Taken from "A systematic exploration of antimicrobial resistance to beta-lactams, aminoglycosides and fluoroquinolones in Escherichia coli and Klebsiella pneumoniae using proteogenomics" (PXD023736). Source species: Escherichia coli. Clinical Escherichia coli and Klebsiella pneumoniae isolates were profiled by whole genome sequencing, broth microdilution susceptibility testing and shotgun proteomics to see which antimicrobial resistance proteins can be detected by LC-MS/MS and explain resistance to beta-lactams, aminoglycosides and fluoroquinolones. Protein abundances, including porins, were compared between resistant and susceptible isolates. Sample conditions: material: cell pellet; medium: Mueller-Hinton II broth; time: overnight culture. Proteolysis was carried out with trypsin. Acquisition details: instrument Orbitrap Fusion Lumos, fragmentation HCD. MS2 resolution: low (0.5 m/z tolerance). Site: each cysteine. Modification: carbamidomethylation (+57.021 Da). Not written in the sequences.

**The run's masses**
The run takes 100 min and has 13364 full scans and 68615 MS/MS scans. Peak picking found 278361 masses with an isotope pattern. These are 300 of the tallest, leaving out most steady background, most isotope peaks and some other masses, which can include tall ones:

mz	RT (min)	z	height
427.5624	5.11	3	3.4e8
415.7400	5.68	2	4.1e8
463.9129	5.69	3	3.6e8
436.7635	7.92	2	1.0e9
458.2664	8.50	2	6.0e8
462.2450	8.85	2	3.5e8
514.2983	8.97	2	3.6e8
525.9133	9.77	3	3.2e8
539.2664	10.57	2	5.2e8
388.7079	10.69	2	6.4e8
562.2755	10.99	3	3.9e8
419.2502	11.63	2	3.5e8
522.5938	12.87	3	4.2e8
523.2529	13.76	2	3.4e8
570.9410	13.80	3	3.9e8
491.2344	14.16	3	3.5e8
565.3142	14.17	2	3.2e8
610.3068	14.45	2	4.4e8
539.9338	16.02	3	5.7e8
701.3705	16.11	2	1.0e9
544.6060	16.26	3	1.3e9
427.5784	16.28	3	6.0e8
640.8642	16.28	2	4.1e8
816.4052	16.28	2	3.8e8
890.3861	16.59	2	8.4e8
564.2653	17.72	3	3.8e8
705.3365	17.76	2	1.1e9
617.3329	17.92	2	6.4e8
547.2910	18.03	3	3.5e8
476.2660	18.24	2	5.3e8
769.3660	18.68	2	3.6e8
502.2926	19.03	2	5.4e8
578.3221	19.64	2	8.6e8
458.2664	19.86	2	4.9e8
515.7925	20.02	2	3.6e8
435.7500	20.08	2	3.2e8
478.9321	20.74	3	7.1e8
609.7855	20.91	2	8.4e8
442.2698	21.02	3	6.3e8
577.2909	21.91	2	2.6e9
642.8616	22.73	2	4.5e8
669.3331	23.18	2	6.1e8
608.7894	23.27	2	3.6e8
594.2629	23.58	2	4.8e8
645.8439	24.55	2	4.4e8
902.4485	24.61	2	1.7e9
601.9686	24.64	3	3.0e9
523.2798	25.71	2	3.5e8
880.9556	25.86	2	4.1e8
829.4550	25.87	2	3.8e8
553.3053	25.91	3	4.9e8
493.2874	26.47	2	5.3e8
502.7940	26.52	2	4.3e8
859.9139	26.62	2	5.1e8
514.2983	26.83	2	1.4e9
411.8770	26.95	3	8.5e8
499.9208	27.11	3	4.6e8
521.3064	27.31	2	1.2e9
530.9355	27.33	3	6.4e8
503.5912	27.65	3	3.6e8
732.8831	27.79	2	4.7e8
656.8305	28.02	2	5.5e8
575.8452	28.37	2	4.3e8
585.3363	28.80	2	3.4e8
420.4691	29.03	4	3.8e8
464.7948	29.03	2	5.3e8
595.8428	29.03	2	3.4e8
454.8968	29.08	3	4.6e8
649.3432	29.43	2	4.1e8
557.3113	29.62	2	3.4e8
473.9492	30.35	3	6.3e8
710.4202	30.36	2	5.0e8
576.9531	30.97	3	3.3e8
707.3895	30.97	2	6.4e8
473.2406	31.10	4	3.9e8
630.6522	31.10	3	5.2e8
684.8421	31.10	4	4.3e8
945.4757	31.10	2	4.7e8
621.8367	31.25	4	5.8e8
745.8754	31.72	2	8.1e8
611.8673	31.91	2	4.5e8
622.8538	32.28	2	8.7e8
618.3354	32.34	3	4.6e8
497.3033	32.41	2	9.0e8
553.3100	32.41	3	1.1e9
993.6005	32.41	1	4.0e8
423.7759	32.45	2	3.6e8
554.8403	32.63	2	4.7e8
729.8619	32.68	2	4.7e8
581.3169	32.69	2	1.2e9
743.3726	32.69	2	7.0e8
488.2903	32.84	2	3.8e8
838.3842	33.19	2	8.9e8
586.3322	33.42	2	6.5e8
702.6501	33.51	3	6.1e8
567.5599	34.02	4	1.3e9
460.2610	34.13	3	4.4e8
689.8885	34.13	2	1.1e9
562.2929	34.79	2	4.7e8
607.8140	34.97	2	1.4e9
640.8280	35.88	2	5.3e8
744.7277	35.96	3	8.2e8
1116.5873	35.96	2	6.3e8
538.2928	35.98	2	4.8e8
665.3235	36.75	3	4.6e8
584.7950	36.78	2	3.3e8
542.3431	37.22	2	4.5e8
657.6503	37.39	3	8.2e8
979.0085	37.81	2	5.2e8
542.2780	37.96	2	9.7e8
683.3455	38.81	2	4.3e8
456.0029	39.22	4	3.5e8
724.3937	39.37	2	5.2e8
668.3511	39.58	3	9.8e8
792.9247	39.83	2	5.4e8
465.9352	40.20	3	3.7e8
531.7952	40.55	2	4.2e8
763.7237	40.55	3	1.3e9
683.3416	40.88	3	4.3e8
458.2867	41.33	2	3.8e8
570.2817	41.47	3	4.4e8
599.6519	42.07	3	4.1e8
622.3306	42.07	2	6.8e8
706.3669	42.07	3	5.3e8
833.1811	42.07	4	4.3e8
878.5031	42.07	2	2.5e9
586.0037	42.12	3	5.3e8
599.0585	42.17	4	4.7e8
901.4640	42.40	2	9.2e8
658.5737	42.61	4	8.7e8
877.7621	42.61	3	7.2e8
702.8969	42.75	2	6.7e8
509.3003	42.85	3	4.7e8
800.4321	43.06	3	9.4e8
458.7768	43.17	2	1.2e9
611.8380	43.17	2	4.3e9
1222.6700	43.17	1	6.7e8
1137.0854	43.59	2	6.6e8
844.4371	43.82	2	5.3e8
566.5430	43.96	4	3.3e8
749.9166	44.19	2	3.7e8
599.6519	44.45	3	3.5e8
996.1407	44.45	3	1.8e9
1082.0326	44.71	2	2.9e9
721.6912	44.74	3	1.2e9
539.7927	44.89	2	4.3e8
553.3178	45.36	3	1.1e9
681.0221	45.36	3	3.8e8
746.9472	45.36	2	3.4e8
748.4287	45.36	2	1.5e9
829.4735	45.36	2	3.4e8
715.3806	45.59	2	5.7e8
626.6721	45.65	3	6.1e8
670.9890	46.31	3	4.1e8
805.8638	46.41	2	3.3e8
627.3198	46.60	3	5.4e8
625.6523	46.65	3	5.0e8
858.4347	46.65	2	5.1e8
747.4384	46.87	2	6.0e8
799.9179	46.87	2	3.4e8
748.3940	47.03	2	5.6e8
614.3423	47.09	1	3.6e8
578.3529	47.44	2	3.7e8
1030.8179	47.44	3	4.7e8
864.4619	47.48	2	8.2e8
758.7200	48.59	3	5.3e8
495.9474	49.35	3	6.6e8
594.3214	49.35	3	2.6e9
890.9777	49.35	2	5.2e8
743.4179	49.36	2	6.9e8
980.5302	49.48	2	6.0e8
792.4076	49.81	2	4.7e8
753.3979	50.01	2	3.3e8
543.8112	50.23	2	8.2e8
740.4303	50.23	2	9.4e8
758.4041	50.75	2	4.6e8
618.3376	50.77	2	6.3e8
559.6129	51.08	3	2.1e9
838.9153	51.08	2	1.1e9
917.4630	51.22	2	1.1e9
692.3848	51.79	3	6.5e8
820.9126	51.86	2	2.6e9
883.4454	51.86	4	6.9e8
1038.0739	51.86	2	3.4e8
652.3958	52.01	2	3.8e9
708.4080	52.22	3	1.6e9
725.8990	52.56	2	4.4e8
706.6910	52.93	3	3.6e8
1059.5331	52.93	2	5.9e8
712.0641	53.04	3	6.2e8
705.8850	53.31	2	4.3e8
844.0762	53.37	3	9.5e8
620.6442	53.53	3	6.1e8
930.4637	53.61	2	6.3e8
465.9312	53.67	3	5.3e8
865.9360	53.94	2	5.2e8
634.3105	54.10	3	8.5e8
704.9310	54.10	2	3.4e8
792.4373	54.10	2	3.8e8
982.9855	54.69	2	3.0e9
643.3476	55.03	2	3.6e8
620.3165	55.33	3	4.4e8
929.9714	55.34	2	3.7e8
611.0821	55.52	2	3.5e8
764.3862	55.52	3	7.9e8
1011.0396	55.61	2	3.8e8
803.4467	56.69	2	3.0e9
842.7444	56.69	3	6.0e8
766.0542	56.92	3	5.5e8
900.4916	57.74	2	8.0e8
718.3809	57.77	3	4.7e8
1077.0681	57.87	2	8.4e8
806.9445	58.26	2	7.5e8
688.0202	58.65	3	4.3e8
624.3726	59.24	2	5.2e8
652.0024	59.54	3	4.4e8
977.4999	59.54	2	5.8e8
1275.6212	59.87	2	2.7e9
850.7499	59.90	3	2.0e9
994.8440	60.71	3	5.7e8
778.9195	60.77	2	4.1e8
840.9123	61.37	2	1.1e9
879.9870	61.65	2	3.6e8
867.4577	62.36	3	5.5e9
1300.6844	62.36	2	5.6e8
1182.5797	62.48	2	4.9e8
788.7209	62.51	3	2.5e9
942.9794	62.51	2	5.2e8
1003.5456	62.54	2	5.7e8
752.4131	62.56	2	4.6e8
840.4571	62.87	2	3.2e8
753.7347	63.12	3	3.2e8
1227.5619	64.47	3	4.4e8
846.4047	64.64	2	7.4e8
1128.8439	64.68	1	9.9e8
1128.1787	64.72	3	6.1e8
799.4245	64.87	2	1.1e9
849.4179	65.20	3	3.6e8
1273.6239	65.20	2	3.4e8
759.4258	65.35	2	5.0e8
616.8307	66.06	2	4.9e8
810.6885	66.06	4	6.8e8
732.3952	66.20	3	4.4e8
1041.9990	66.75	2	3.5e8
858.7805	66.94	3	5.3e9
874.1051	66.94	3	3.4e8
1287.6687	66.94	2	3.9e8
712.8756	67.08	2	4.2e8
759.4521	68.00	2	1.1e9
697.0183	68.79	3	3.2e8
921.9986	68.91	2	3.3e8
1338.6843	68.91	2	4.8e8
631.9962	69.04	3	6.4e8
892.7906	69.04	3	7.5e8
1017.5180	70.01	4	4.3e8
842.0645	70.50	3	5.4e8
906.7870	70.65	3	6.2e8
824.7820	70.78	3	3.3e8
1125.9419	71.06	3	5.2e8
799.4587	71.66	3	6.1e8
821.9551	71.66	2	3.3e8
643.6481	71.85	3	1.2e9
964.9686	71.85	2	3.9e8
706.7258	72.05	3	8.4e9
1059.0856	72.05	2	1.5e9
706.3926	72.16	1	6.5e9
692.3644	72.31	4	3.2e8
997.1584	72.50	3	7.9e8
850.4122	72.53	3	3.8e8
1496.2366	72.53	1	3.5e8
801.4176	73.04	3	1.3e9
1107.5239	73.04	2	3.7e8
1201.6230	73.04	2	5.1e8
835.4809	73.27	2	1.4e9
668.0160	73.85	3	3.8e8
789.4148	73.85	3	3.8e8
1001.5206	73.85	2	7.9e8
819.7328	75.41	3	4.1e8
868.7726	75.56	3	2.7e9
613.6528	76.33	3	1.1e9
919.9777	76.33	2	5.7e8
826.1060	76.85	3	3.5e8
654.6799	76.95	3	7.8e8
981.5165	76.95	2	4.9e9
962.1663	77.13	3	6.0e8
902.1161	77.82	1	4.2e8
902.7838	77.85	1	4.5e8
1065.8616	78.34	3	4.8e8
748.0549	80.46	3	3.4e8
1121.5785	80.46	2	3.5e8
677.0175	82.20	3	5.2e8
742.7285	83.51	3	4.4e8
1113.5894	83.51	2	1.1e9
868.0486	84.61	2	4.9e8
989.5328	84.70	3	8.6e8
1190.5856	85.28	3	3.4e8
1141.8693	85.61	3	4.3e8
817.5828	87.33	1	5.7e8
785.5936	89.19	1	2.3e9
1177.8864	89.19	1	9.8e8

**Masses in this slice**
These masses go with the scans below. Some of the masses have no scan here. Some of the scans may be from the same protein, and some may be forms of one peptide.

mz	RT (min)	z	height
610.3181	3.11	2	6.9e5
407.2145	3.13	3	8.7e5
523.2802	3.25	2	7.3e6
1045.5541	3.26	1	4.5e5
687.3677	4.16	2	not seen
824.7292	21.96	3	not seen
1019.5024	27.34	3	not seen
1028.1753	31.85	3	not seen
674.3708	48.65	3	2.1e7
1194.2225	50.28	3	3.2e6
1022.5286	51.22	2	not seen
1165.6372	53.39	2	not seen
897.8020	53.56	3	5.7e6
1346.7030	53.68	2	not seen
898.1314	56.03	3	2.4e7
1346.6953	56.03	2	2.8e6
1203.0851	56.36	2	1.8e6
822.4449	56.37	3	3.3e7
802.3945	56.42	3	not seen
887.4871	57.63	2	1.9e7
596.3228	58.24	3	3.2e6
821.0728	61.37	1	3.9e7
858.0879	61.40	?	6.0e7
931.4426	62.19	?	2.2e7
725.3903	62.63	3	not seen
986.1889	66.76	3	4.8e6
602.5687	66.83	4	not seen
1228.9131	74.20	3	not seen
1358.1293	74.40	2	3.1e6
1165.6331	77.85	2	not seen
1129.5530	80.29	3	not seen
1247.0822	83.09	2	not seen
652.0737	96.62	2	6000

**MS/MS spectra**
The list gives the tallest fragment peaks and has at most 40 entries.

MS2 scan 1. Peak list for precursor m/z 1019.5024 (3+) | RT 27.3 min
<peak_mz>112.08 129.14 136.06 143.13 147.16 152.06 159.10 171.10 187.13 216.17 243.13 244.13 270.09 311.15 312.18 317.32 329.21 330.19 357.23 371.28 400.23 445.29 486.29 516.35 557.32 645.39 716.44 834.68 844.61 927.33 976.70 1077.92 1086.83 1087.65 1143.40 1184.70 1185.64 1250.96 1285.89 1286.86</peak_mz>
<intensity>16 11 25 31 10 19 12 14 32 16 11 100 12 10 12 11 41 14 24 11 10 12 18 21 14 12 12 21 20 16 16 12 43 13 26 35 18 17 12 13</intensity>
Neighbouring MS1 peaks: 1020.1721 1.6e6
ID: DAGIEASQIGYVNAHGTSTPAGDKAEAQAVK
Match probability: 99%
From: 3-oxoacyl-[acyl-carrier-protein] synthase 2 (fabF, P0AAI7)
Annotation: y_1 = 147.16; y_3 = 317.32; y_4 = 445.29; y_5 = 516.35; y_6 = 645.39; y_7 = 716.44; y_8 = 844.61; y_11 = 1087.65; y_12 = 1184.70; y_19++ = 927.33; y_22++ = 1086.83; y_23++ = 1143.40; y_25++ = 1250.96; b_2 = 187.13; b_3 = 244.13; b_4 = 357.23; b_5 = 486.29; b_6 = 557.32; y_1-H2O = 129.14; a_2 = 159.10; a_3 = 216.17; a_4 = 329.21; y_20++ or b_20-H2O++ = 976.70; Y immonium = 136.06; y_12 13C = 1185.64

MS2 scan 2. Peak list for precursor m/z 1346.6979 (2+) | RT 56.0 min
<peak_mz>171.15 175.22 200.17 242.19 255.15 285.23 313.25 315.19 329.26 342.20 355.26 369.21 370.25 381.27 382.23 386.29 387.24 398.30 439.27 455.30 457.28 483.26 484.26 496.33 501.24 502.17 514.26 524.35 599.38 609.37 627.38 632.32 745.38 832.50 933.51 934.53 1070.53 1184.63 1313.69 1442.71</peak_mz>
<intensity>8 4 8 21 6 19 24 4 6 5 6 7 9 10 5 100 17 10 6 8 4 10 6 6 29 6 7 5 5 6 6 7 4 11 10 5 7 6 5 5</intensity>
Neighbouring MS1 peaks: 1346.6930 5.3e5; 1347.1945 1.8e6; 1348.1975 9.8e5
ID: IGAAIGSGIGGLGLIEENHTSLMN[Deamidated]GGPR
Match probability: 98%
From: 3-oxoacyl-[acyl-carrier-protein] synthase 2 (fabF, P0AAI7)
Annotation: y_1 = 175.22; y_3 = 329.26; y_4 = 386.29; y_5 = 501.24; y_6 = 632.32; y_7 = 745.38; y_8 = 832.50; y_9 = 933.51; y_10 = 1070.53; y_11 = 1184.63; y_12 = 1313.69; y_13 = 1442.71; b_2 = 171.15; b_3 = 242.19; b_4 = 313.25; b_8 = 627.38; y_2-NH3 = 255.15; y_4-NH3 = 369.21; b_8-H2O = 609.37; a_4 = 285.23; a_5 = 398.30; a_6 = 455.30; a_8 = 599.38; b_6 or y_5-H2O = 483.26; y_4 13C = 387.24; y_5 13C = 502.17; y_9 13C = 934.53

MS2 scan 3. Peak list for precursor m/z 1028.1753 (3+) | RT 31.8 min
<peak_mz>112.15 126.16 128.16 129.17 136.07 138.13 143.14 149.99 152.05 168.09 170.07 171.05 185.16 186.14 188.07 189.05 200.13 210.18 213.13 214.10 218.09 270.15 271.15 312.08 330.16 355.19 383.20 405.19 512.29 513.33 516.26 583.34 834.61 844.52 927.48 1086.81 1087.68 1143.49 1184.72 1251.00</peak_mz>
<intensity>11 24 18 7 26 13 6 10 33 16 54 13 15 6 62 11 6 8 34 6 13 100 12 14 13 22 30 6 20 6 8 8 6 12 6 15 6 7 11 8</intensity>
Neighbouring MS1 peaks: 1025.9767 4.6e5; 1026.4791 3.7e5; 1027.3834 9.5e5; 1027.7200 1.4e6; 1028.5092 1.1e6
ID: [Delta:H(2)C(2)]-DAGIEASQIGYVNAHGTSTPAGDKAEAQAVK
Match probability: 40%
From: 3-oxoacyl-[acyl-carrier-protein] synthase 2 (fabF, P0AAI7), if the peptide is right
Annotation: y_5 = 516.26; y_8 = 844.52; y_12 = 1184.72; y_17++ = 834.61; y_22++ = 1086.81; y_23++ = 1143.49; y_25++ = 1251.00; b_2 = 213.13; b_3 = 270.15; b_4 = 383.20; b_5 = 512.29; b_6 = 583.34; a_2 = 185.16; a_4 = 355.19; Y immonium = 136.07; b_5 13C = 513.33

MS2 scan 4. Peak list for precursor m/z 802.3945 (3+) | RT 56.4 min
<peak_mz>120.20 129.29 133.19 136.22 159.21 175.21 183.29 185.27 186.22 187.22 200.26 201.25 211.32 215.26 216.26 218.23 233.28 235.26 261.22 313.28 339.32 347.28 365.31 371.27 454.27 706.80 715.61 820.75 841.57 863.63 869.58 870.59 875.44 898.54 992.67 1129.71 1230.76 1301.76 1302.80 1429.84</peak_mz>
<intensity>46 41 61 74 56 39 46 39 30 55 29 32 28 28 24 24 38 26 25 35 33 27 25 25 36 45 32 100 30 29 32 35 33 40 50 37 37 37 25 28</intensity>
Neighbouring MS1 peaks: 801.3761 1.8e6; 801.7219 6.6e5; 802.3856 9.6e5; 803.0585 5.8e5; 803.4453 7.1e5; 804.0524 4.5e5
ID: DACGFTNPIQATHEEIVAIYR
Match probability: 99%
From: Probable alcohol dehydrogenase (yiaY, P37686)
Annotation: y_1 = 175.21; y_7 = 863.63; y_8 = 992.67; y_9 = 1129.71; y_10 = 1230.76; y_11 = 1301.76; y_12 = 1429.84; y_12++ = 715.61; y_14++ = 820.75; b_2 = 187.22; b_3 = 347.28; a_2 = 159.21; F immonium = 120.20; Y immonium = 136.22; y_11 13C = 1302.80

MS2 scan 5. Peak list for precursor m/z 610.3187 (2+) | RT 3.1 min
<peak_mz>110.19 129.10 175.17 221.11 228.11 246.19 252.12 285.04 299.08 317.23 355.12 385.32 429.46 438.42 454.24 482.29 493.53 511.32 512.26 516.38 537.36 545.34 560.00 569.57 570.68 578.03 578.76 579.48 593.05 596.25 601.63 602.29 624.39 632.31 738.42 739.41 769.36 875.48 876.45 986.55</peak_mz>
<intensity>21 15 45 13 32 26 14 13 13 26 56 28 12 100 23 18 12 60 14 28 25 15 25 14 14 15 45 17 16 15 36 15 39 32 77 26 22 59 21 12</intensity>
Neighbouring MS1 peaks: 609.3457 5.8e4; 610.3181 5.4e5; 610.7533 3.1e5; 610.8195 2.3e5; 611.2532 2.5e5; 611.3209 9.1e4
ID: TSGVHNIGHAAR
Match probability: 99%
From: 3-oxoacyl-[acyl-carrier-protein] synthase 2 (fabF, P0AAI7)
Annotation: y_1 = 175.17; y_3 = 317.23; y_4 = 454.24; y_5 = 511.32; y_6 = 624.39; y_7 = 738.42; y_8 = 875.48; y_8++ = 438.42; y_10++ = 516.38; y_11++ = 560.00; b_5 = 482.29; b_6 = 596.25; b_7++ = 355.12; b_3-H2O or y_2-H2O = 228.11; b_3 or y_2 = 246.19; precursor-H2O++ = 601.63; H immonium = 110.19; y_5 13C = 512.26; y_7 13C = 739.41; y_8 13C = 876.45

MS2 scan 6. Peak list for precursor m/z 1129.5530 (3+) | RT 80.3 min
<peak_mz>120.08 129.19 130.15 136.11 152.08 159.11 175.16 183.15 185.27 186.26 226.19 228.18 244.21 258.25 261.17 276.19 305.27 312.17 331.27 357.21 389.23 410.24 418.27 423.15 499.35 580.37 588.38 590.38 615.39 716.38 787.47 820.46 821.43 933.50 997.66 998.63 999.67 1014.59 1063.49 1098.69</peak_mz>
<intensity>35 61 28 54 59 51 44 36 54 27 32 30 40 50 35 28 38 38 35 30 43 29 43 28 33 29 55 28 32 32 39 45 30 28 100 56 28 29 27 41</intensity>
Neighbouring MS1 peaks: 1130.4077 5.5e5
ID: KMDAFIQYGIVAGVQAMQDSGLEITEENATR isolated at M+1
Match probability: 75%
From: 3-oxoacyl-[acyl-carrier-protein] synthase 2 (fabF, P0AAI7), if the peptide is right
Annotation: y_1 = 175.16; y_2 = 276.19; y_5 = 590.38; y_7 = 820.46; y_8 = 933.50; y_10++ = 588.38; b_8 = 997.66; b_8++ = 499.35; b_3-H2O = 357.21; F immonium = 120.08; Y immonium = 136.11; y_7 13C = 821.43; b_8 13C = 998.63

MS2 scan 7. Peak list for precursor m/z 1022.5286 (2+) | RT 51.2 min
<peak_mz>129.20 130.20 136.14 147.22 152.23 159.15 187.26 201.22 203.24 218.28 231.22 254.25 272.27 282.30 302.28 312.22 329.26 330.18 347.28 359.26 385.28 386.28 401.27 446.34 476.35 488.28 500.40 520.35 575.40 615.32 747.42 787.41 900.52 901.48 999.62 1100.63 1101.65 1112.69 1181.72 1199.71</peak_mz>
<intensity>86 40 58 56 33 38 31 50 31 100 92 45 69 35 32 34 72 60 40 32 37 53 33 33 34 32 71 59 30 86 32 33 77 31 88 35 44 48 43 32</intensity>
ID: AVTMIAENLPLAVEDGSNAK isolated at M+1
Match probability: 85%
From: Probable alcohol dehydrogenase (yiaY, P37686)
Annotation: y_1 = 147.22; y_2 = 218.28; y_5 = 476.35; y_11 = 1100.63; b_3 = 272.27; y_1-H2O = 129.20; b_3-H2O = 254.25; b_4-H2O = 385.28

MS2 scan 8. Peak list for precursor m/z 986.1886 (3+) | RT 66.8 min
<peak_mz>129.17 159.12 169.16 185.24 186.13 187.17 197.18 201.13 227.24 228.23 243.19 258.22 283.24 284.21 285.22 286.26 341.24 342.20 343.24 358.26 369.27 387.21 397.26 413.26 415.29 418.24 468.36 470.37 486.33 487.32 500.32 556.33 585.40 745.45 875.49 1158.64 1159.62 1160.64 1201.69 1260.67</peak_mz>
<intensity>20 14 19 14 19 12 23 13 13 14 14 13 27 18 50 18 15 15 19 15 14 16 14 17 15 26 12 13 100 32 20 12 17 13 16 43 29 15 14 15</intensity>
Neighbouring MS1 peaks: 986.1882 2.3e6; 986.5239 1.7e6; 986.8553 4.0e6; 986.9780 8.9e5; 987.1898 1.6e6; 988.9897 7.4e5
ID: VGQVTGLAWTEVGGDLLTIETACVPGKGK
Match probability: 60%
From: Lon protease (lon, P0A9M0), if the peptide is right
Annotation: y_5 = 486.33; y_6 = 585.40; y_7 = 745.45; y_11 = 1159.62; y_12 = 1260.67; b_3 = 285.22; y_2-H2O = 186.13; a_2 or y_1-H2O = 129.17; y_5-H2O or b_5-NH3 = 468.36; W immonium = 159.12; y_5 13C = 487.32; y_11 13C = 1160.64

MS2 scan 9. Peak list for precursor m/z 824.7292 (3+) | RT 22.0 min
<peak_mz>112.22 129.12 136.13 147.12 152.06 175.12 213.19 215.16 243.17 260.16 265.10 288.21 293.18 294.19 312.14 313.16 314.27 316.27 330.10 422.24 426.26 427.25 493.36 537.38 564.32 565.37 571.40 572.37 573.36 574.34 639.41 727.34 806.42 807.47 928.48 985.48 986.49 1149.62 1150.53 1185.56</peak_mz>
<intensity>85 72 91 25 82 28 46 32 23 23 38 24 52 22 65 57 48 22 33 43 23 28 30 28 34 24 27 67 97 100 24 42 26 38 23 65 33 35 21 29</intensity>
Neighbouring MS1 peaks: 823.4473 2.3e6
ID: LLKENNCDSVISLGGGSPHDCAK isolated at M+1
Match probability: 90%
From: Probable alcohol dehydrogenase (yiaY, P37686)
Annotation: y_1 = 147.12; y_4 = 493.36; y_6 = 727.34; y_9 = 928.48; y_10 = 985.48; y_12 = 1185.56; y_1-H2O = 129.12; y_10 13C = 986.49

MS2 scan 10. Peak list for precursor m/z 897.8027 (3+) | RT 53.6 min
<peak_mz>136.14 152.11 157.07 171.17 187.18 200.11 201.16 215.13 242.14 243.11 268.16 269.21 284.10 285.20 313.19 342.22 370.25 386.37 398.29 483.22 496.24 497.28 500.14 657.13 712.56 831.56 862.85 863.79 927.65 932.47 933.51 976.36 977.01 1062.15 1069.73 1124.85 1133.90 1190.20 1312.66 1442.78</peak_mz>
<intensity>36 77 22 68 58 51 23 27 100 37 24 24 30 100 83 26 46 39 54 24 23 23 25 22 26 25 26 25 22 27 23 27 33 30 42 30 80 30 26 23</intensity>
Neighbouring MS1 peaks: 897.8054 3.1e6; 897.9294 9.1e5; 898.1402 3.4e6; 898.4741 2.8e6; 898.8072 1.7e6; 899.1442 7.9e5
Compared with scan 2, the neutral mass is about 0.99 Da lighter. Recurring here: that scan's b_2, b_3, b_4 and y_4.
ID: IGAAIGSGIGGLGLIEENHTSLMNGGPR
Match probability: 99%
From: 3-oxoacyl-[acyl-carrier-protein] synthase 2 (fabF, P0AAI7)
Annotation: y_4 = 386.37; y_5 = 500.14; y_8 = 831.56; y_9 = 932.47; y_10 = 1069.73; y_12 = 1312.66; y_12++ = 657.13; y_16++ = 862.85; y_19++ = 976.36; y_23++ = 1133.90; y_24++ = 1190.20; b_2 = 171.17; b_3 = 242.14; b_4 = 313.19; a_4 = 285.20; a_5 = 398.29; y_1-H2O or b_4++ = 157.07; b_6 or y_5-NH3 = 483.22; a_9 or y_13-H2O++ = 712.56

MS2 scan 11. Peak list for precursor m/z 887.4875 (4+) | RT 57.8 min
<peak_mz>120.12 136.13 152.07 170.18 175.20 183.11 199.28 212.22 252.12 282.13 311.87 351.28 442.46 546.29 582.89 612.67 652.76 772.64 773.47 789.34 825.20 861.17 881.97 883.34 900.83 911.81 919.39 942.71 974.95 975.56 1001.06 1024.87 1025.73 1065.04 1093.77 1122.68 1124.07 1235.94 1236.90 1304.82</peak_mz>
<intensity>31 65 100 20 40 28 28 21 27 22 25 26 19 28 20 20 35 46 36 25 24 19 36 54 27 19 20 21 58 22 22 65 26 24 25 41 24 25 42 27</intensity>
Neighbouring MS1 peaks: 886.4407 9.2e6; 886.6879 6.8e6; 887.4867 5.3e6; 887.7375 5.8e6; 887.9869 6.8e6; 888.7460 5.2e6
ID: unassigned

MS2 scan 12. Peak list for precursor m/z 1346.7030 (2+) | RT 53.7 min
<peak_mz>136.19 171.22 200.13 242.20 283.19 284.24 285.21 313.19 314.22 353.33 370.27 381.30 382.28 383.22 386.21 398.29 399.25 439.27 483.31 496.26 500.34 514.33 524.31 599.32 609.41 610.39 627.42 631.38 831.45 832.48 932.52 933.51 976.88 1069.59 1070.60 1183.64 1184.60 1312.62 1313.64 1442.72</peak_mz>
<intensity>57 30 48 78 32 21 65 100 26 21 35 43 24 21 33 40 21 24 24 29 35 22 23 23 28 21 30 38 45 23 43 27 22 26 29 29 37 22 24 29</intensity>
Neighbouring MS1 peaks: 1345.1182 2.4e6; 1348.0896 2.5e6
ID: IGAAIGSGIGGLGLIEENHTSLMNGGPR isolated at M+1
Match probability: 85%
Also possible: IGAAIGSGIGGLGLIEEN[Deamidated]HTSLMNGGPR (confidence 10%)
From: 3-oxoacyl-[acyl-carrier-protein] synthase 2 (fabF, P0AAI7)
Annotation (best match): y_4 = 386.21; y_5 = 500.34; y_6 = 631.38; y_8 = 831.45; y_9 = 932.52; y_10 = 1069.59; y_11 = 1183.64; y_12 = 1312.62; y_19++ = 976.88; b_2 = 171.22; b_3 = 242.20; b_4 = 313.19; b_6 = 483.31; b_8 = 627.42; b_8-H2O = 609.41; a_4 = 285.21; a_8 = 599.32; y_8 13C = 832.48; y_9 13C = 933.51

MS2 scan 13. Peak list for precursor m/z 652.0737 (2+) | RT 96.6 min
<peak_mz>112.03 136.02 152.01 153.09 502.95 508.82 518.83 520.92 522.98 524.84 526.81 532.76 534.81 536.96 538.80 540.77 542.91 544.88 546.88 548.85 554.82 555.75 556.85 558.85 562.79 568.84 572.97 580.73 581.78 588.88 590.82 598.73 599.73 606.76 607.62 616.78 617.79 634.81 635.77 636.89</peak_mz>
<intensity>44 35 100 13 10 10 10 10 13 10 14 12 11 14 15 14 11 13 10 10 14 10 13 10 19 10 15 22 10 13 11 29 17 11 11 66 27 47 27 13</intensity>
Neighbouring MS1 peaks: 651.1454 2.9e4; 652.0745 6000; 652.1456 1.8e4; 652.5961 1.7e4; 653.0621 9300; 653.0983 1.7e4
ID: not identified

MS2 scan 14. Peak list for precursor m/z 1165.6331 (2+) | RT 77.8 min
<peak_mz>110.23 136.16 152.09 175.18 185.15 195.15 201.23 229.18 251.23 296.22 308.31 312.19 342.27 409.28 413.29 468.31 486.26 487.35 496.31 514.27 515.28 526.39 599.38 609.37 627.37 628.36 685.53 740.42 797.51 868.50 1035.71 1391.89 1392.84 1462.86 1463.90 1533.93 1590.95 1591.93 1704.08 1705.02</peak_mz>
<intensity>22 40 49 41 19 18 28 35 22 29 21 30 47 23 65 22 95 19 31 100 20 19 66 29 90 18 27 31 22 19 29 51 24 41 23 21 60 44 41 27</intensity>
ID: SMTGHLLGAAGAVESIYSILALR
Match probability: 90%
From: 3-oxoacyl-[acyl-carrier-protein] synthase 2 (fabF, P0AAI7)
Annotation: y_1 = 175.18; y_9 = 1035.71; y_13 = 1391.89; y_14 = 1462.86; y_15 = 1533.93; y_16 = 1590.95; y_17 = 1704.08; b_5 = 514.27; b_6 = 627.37; b_7 = 740.42; b_8 = 797.51; b_9 = 868.50; y_3-NH3 = 342.27; b_2-H2O = 201.23; b_5-H2O = 496.31; b_6-H2O = 609.37; a_5 = 486.26; a_6 = 599.38; H immonium = 110.23; Y immonium = 136.16; b_5 13C = 515.28; b_6 13C = 628.36; y_13 13C = 1392.84; y_14 13C = 1463.90; y_16 13C = 1591.93; y_17 13C = 1705.02

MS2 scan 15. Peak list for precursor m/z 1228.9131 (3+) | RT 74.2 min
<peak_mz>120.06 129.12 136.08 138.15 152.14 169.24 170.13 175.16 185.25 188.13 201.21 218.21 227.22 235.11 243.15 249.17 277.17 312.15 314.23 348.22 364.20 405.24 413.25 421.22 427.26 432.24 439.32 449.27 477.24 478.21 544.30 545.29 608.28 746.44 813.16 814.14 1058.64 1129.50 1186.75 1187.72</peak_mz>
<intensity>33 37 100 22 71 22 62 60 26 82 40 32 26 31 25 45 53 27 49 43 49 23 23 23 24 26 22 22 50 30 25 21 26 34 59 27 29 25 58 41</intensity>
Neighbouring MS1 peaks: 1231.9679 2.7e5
ID: IYAELVGFGMSSDAYHMTSPPEN[Deamidated]GAGAALAMANALR
Match probability: 40%
From: 3-oxoacyl-[acyl-carrier-protein] synthase 2 (fabF, P0AAI7), if the peptide is right
Annotation: y_1 = 175.16; y_5 = 544.30; y_11 = 1058.64; y_12 = 1129.50; y_13 = 1186.75; y_17++ = 813.16; b_2 = 277.17; b_3 = 348.22; b_4 = 477.24; a_2 = 249.17; a_4 = 449.27; y_7 or b_7 = 746.44; F immonium = 120.06; Y immonium = 136.08; y_13 13C = 1187.72

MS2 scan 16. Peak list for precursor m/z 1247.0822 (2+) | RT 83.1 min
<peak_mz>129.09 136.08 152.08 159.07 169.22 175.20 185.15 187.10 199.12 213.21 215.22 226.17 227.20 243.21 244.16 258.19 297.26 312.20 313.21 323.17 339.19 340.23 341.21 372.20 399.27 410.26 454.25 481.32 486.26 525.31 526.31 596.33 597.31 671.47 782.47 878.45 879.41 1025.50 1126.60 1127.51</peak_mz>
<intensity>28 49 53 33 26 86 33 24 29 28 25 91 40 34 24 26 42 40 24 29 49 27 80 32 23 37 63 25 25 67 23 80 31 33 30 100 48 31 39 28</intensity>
ID: DPQLAAWIEENVTFPCTMVDR isolated at M+1
Match probability: 90%
Also possible: DPQLAAWIEEN[Deamidated]VTFPCTMVDR (confidence 10%)
From: D-mannonate oxidoreductase (uxuB, P39160)
Annotation (best match): y_1 = 175.20; y_7 = 878.45; y_8 = 1025.50; y_9 = 1126.60; b_2 = 213.21; b_3 = 341.21; b_4 = 454.25; b_5 = 525.31; b_6 = 596.33; b_7 = 782.47; b_3-H2O = 323.17; a_2 = 185.15; W immonium = 159.07; b_5 13C = 526.31; b_6 13C = 597.31; y_7 13C = 879.41; y_9 13C = 1127.51

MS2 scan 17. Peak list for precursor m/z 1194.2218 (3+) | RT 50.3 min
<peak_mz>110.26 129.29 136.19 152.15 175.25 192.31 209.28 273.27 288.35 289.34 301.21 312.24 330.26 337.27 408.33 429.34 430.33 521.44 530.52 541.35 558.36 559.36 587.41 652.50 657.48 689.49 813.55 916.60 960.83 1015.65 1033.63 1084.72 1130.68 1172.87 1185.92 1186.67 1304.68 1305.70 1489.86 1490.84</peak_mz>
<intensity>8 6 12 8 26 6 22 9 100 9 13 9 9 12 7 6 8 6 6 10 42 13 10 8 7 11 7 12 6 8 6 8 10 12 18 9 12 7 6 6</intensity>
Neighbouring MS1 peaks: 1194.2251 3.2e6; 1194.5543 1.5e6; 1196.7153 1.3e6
ID: AHQALYTHHLLESTDSDWGICEVNLMPGNDR isolated at M+1
Match probability: 90%
From: D-mannonate oxidoreductase (uxuB, P39160)
Annotation: y_1 = 175.25; y_5 = 558.36; y_6 = 689.49; y_8 = 916.60; y_9 = 1015.65; y_11 = 1304.68; b_2 = 209.28; b_3 = 337.27; b_4 = 408.33; b_5 = 521.44; b_9++ = 530.52; b_10 = 1172.87; b_17++ = 960.83; y_2-NH3 = 273.27; y_5-NH3 = 541.35; H immonium = 110.26; Y immonium = 136.19; y_5 13C = 559.36; y_11 13C = 1305.70

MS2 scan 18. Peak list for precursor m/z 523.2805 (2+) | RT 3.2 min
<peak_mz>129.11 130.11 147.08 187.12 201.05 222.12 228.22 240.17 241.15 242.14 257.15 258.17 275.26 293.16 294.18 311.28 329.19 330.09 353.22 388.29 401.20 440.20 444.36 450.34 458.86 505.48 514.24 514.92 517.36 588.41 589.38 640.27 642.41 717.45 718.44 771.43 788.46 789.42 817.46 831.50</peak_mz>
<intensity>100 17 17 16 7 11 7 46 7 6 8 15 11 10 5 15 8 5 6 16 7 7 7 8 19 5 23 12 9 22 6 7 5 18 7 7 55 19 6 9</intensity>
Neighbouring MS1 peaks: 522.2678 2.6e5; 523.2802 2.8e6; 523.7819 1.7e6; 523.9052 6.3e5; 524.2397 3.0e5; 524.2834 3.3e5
ID: EKAEAELQK
Match probability: 99%
From: Lon protease (lon, P0A9M0)
Annotation: y_1 = 147.08; y_2 = 275.26; y_3 = 388.29; y_4 = 517.36; y_5 = 588.41; y_6 = 717.45; y_7 = 788.46; y_8++ = 458.86; b_2 = 258.17; b_3 = 329.19; y_1-H2O = 129.11; y_2-H2O = 257.15; b_2-H2O = 240.17; b_3-H2O = 311.28; b_4-H2O = 440.20; b_6-H2O = 640.27; precursor-H2O++ = 514.24; y_5 13C = 589.38; y_6 13C = 718.44; y_7 13C = 789.42

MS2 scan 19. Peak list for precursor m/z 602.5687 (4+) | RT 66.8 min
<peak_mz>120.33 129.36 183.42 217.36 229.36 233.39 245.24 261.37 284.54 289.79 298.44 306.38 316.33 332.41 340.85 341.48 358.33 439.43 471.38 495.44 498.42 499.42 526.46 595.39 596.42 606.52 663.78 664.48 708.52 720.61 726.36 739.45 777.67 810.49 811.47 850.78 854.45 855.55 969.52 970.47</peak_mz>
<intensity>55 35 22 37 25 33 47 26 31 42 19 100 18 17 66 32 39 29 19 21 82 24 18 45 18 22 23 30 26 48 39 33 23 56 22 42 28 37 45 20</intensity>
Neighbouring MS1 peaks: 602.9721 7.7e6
ID: VGVKNPLFLLDEIDKMSSDMR
Match probability: 90%
From: Lon protease (lon, P0A9M0)
Annotation: y_2 = 306.38; y_6 = 726.36; y_7 = 854.45; y_8 = 969.52; y_10++ = 606.52; y_12++ = 720.61; y_14++ = 850.78; b_5 = 498.42; b_7 = 708.52; b_8 = 855.55; b_14++ = 777.67; b_6++ or y_5++ = 298.44; b_6 or y_5 = 595.39; y_11++ or b_12++ = 663.78; F immonium = 120.33; b_5 13C = 499.42; y_8 13C = 970.47

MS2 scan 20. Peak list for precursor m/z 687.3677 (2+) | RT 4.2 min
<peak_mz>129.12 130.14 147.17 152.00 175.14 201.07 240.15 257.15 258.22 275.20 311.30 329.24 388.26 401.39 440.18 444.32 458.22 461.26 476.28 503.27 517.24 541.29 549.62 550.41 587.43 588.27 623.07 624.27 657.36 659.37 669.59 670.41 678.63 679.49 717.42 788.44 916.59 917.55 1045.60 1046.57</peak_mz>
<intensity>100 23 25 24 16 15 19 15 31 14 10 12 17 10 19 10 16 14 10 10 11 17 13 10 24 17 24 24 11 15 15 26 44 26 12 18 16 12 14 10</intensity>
Against scan 18, this peptide measures about 328.17 Da heavier. Recurring here: scan 18's y_1, y_2, y_3, y_4, y_6 and y_7. Shifted by that mass, divided by the ion's charge: scan 18's b_3 to 657.36 (b_6 here), y_5 to 916.59 (y_8 here), y_8++ to 623.07 (y_11++ here).
ID: EAKEKAEAELQK
Match probability: 99%
From: Lon protease (lon, P0A9M0)
Annotation: y_1 = 147.17; y_2 = 275.20; y_3 = 388.26; y_4 = 517.24; y_6 = 717.42; y_7 = 788.44; y_8 = 916.59; y_9 = 1045.60; y_10++ = 587.43; y_11++ = 623.07; b_2 = 201.07; b_3 = 329.24; b_4 = 458.22; b_6 = 657.36; y_1-H2O = 129.12; y_2-H2O = 257.15; y_2-NH3 = 258.22; b_4-H2O = 440.18; precursor-H2O++ = 678.63; y_8 13C = 917.55; y_9 13C = 1046.57

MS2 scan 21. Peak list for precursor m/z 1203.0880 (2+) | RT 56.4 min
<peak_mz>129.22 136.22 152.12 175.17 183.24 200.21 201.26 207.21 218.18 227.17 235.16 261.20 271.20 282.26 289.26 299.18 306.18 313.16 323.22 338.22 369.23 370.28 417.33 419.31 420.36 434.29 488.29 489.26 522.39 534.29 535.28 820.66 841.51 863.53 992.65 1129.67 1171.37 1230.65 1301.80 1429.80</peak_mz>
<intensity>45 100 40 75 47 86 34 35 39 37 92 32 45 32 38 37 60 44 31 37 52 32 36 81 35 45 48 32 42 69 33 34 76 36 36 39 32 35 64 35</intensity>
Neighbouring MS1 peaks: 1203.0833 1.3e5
The same neutral mass as scan 4, at another charge and at about the same time. Recurring here: scan 4's y_1, y_7, y_8, y_9, y_10, y_11, y_12 and y_14++.
ID: DACGFTNPIQATHEEIVAIYR
Match probability: 99%
From: Probable alcohol dehydrogenase (yiaY, P37686)
Annotation: y_1 = 175.17; y_2 = 338.22; y_4 = 522.39; y_7 = 863.53; y_8 = 992.65; y_9 = 1129.67; y_10 = 1230.65; y_11 = 1301.80; y_12 = 1429.80; y_14++ = 820.66; Y immonium = 136.22

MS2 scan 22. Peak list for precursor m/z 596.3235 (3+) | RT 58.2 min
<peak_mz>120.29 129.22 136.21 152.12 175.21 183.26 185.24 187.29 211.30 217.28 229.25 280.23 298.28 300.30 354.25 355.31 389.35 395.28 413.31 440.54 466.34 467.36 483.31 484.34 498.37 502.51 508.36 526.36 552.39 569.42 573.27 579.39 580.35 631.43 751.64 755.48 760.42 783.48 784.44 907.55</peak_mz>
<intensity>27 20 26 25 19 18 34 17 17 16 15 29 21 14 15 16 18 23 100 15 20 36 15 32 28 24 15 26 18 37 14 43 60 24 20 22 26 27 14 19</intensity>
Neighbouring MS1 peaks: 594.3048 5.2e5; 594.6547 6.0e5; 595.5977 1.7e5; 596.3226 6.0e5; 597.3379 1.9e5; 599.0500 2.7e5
ID: GDIMRPIPFEELLTR
Match probability: 99%
From: Putative oxidoreductase YgfK (ygfK, Q8XD75)
Annotation: y_1 = 175.21; y_3 = 389.35; y_4 = 502.51; y_5 = 631.43; y_6 = 760.42; y_7 = 907.55; y_12++ = 751.64; b_5 = 573.27; b_7 = 783.48; y_4-H2O = 484.34; b_7 13C = 784.44

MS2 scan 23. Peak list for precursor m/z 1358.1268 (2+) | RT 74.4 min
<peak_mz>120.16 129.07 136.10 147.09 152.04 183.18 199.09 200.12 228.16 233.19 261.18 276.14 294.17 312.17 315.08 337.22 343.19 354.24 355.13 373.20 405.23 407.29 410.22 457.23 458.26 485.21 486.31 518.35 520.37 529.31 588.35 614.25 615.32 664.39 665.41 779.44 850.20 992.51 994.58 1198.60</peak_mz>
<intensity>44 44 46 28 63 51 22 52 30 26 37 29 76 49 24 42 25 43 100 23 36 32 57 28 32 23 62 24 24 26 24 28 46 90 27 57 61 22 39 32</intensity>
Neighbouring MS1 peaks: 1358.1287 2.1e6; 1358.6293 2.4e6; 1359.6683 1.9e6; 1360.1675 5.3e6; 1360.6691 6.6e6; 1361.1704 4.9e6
ID: QVSGMEYTLCNSFGFGGTN[Deamidated]GSLIFK
Match probability: 85%
From: 3-oxoacyl-[acyl-carrier-protein] synthase 2 (fabF, P0AAI7)
Annotation: y_1 = 147.09; y_2 = 294.17; y_3 = 407.29; y_4 = 520.37; y_6 = 664.39; y_7 = 779.44; y_10 = 994.58; y_12 = 1198.60; b_2 = 228.16; b_3 = 315.08; y_1-H2O = 129.07; y_2-H2O = 276.14; b_4-H2O = 354.24; b_4-NH3 = 355.13; b_5-H2O = 485.21; b_5-NH3 = 486.31; b_6-H2O = 614.25; b_6-NH3 = 615.32; b_9-NH3 = 992.51; a_2 = 200.12; F immonium = 120.16; Y immonium = 136.10; y_6 13C = 665.41

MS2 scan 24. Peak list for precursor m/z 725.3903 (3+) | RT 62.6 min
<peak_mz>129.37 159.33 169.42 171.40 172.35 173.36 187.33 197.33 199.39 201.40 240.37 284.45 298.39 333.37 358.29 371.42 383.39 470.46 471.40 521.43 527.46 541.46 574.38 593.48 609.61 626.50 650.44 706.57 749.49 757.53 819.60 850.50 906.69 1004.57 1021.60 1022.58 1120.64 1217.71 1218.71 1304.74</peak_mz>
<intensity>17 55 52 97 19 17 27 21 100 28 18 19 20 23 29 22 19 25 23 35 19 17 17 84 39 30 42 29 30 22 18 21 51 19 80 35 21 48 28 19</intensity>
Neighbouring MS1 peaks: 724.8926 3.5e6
ID: VVVTGLGMLSPVGNTVESTWK
Match probability: 99%
From: 3-oxoacyl-[acyl-carrier-protein] synthase 2 (fabF, P0AAI7)
Annotation: y_2 = 333.37; y_4 = 521.43; y_5 = 650.44; y_6 = 749.49; y_7 = 850.50; y_9 = 1021.60; y_10 = 1120.64; y_11 = 1217.71; y_11++ = 609.61; y_12 = 1304.74; b_2 = 199.39; b_3 = 298.39; b_7 = 626.50; b_8 = 757.53; y_9-NH3 = 1004.57; b_10-H2O++ = 470.46; a_2 = 171.40; a_4 = 371.42; a_6 = 541.46; W immonium = 159.33; y_9 13C = 1022.58; y_11 13C = 1218.71

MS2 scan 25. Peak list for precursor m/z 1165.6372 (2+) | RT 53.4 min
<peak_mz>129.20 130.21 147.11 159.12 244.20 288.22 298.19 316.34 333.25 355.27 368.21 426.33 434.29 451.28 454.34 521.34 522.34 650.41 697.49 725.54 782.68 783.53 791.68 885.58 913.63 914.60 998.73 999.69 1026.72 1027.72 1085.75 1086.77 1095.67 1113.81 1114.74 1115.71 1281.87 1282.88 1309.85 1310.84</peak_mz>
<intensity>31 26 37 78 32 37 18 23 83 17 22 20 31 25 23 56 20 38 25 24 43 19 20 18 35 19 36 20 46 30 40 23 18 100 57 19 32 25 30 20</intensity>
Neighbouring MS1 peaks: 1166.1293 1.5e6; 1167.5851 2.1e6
Relative to scan 24, the neutral mass is about 156.11 Da heavier. The peaks in common include that scan's y_2, y_4 and y_5. Moved by the same mass: that scan's b_2 to 355.27 (b_3 here), b_3 to 454.34 (b_4 here), b_7 to 782.68 (b_8 here), b_8 to 913.63 (b_9 here).
ID: RVVVTGLGMLSPVGNTVESTWK
Match probability: 99%
From: 3-oxoacyl-[acyl-carrier-protein] synthase 2 (fabF, P0AAI7)
Annotation: y_1 = 147.11; y_2 = 333.25; y_3 = 434.29; y_4 = 521.34; y_5 = 650.41; b_3 = 355.27; b_4 = 454.34; b_7 = 725.54; b_8 = 782.68; b_9 = 913.63; b_10 = 1026.72; b_11 = 1113.81; b_13 = 1309.85; b_16++ = 791.68; y_2-NH3 = 316.34; b_11-H2O = 1095.67; a_1 = 129.20; a_4 = 426.33; a_7 = 697.49; a_9 = 885.58; a_10 = 998.73; W immonium = 159.12; y_4 13C = 522.34; b_8 13C = 783.53; b_9 13C = 914.60; b_10 13C = 1027.72; b_11 13C = 1114.74; b_13 13C = 1310.84

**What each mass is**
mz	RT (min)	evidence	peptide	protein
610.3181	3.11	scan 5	TSGVHNIGHAAR	fabF
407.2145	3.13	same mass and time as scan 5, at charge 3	TSGVHNIGHAAR	fabF
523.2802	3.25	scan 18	EKAEAELQK	lon
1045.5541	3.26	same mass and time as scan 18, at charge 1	EKAEAELQK	lon
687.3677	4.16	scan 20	EAKEKAEAELQK	lon
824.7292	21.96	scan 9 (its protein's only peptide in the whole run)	LLKENNCDSVISLGGGSPHDCAK isolated at M+1	yiaY (rests on one peptide)
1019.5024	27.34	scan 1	DAGIEASQIGYVNAHGTSTPAGDKAEAQAVK	fabF
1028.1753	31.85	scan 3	[Delta:H(2)C(2)]-DAGIEASQIGYVNAHGTSTPAGDKAEAQAVK (only a guess)	fabF, if the peptide is right
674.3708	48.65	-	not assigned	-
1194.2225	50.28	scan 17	AHQALYTHHLLESTDSDWGICEVNLMPGNDR isolated at M+1	uxuB
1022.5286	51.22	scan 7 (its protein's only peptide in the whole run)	AVTMIAENLPLAVEDGSNAK isolated at M+1	yiaY (rests on one peptide)
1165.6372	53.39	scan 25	RVVVTGLGMLSPVGNTVESTWK	fabF
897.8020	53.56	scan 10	IGAAIGSGIGGLGLIEENHTSLMNGGPR	fabF
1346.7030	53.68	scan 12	IGAAIGSGIGGLGLIEENHTSLMNGGPR isolated at M+1	fabF
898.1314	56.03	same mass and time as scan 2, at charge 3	IGAAIGSGIGGLGLIEENHTSLMN[Deamidated]GGPR	fabF
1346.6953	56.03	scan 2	IGAAIGSGIGGLGLIEENHTSLMN[Deamidated]GGPR	fabF
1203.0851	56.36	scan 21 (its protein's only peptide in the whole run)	DACGFTNPIQATHEEIVAIYR	yiaY (rests on one peptide)
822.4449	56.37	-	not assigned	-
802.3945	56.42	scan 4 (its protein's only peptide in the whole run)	DACGFTNPIQATHEEIVAIYR	yiaY (rests on one peptide)
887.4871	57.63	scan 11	not assigned	-
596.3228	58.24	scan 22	GDIMRPIPFEELLTR	ygfK
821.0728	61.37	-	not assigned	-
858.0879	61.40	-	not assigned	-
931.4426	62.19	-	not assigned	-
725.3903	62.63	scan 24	VVVTGLGMLSPVGNTVESTWK	fabF
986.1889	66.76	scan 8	VGQVTGLAWTEVGGDLLTIETACVPGKGK (uncertain)	lon, if the peptide is right
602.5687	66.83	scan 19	VGVKNPLFLLDEIDKMSSDMR	lon
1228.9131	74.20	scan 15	IYAELVGFGMSSDAYHMTSPPEN[Deamidated]GAGAALAMANALR (only a guess)	fabF, if the peptide is right
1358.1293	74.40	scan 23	QVSGMEYTLCNSFGFGGTN[Deamidated]GSLIFK	fabF
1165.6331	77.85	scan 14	SMTGHLLGAAGAVESIYSILALR	fabF
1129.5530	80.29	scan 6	KMDAFIQYGIVAGVQAMQDSGLEITEENATR isolated at M+1 (uncertain)	fabF, if the peptide is right
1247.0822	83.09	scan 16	DPQLAAWIEENVTFPCTMVDR isolated at M+1	uxuB
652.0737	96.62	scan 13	not assigned	-

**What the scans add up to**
- Scans 1, 2, 5, 10, 12, 14, 23, 24 and 25: 7 peptides of 3-oxoacyl-[acyl-carrier-protein] synthase 2 (fabF, P0AAI7). These scans cover residues 5-26, 101-128, 165-176, 290-320, 337-359 and 387-411 of its 413 residues. Scans 3, 6 and 15 may belong here too.
- Scans 4, 7, 9 and 21: 3 peptides of Probable alcohol dehydrogenase (yiaY, P37686). These scans cover residues 83-105, 219-238 and 360-380 of its 383 residues.
- Scans 16 and 17: 2 peptides of D-mannonate oxidoreductase (uxuB, P39160). These scans cover residues 36-66 and 207-227 of its 486 residues.
- Scans 18, 19 and 20: 3 peptides of Lon protease (lon, P0A9M0). These scans cover residues 266-277 and 413-433 of its 784 residues. Scan 8 may belong here too.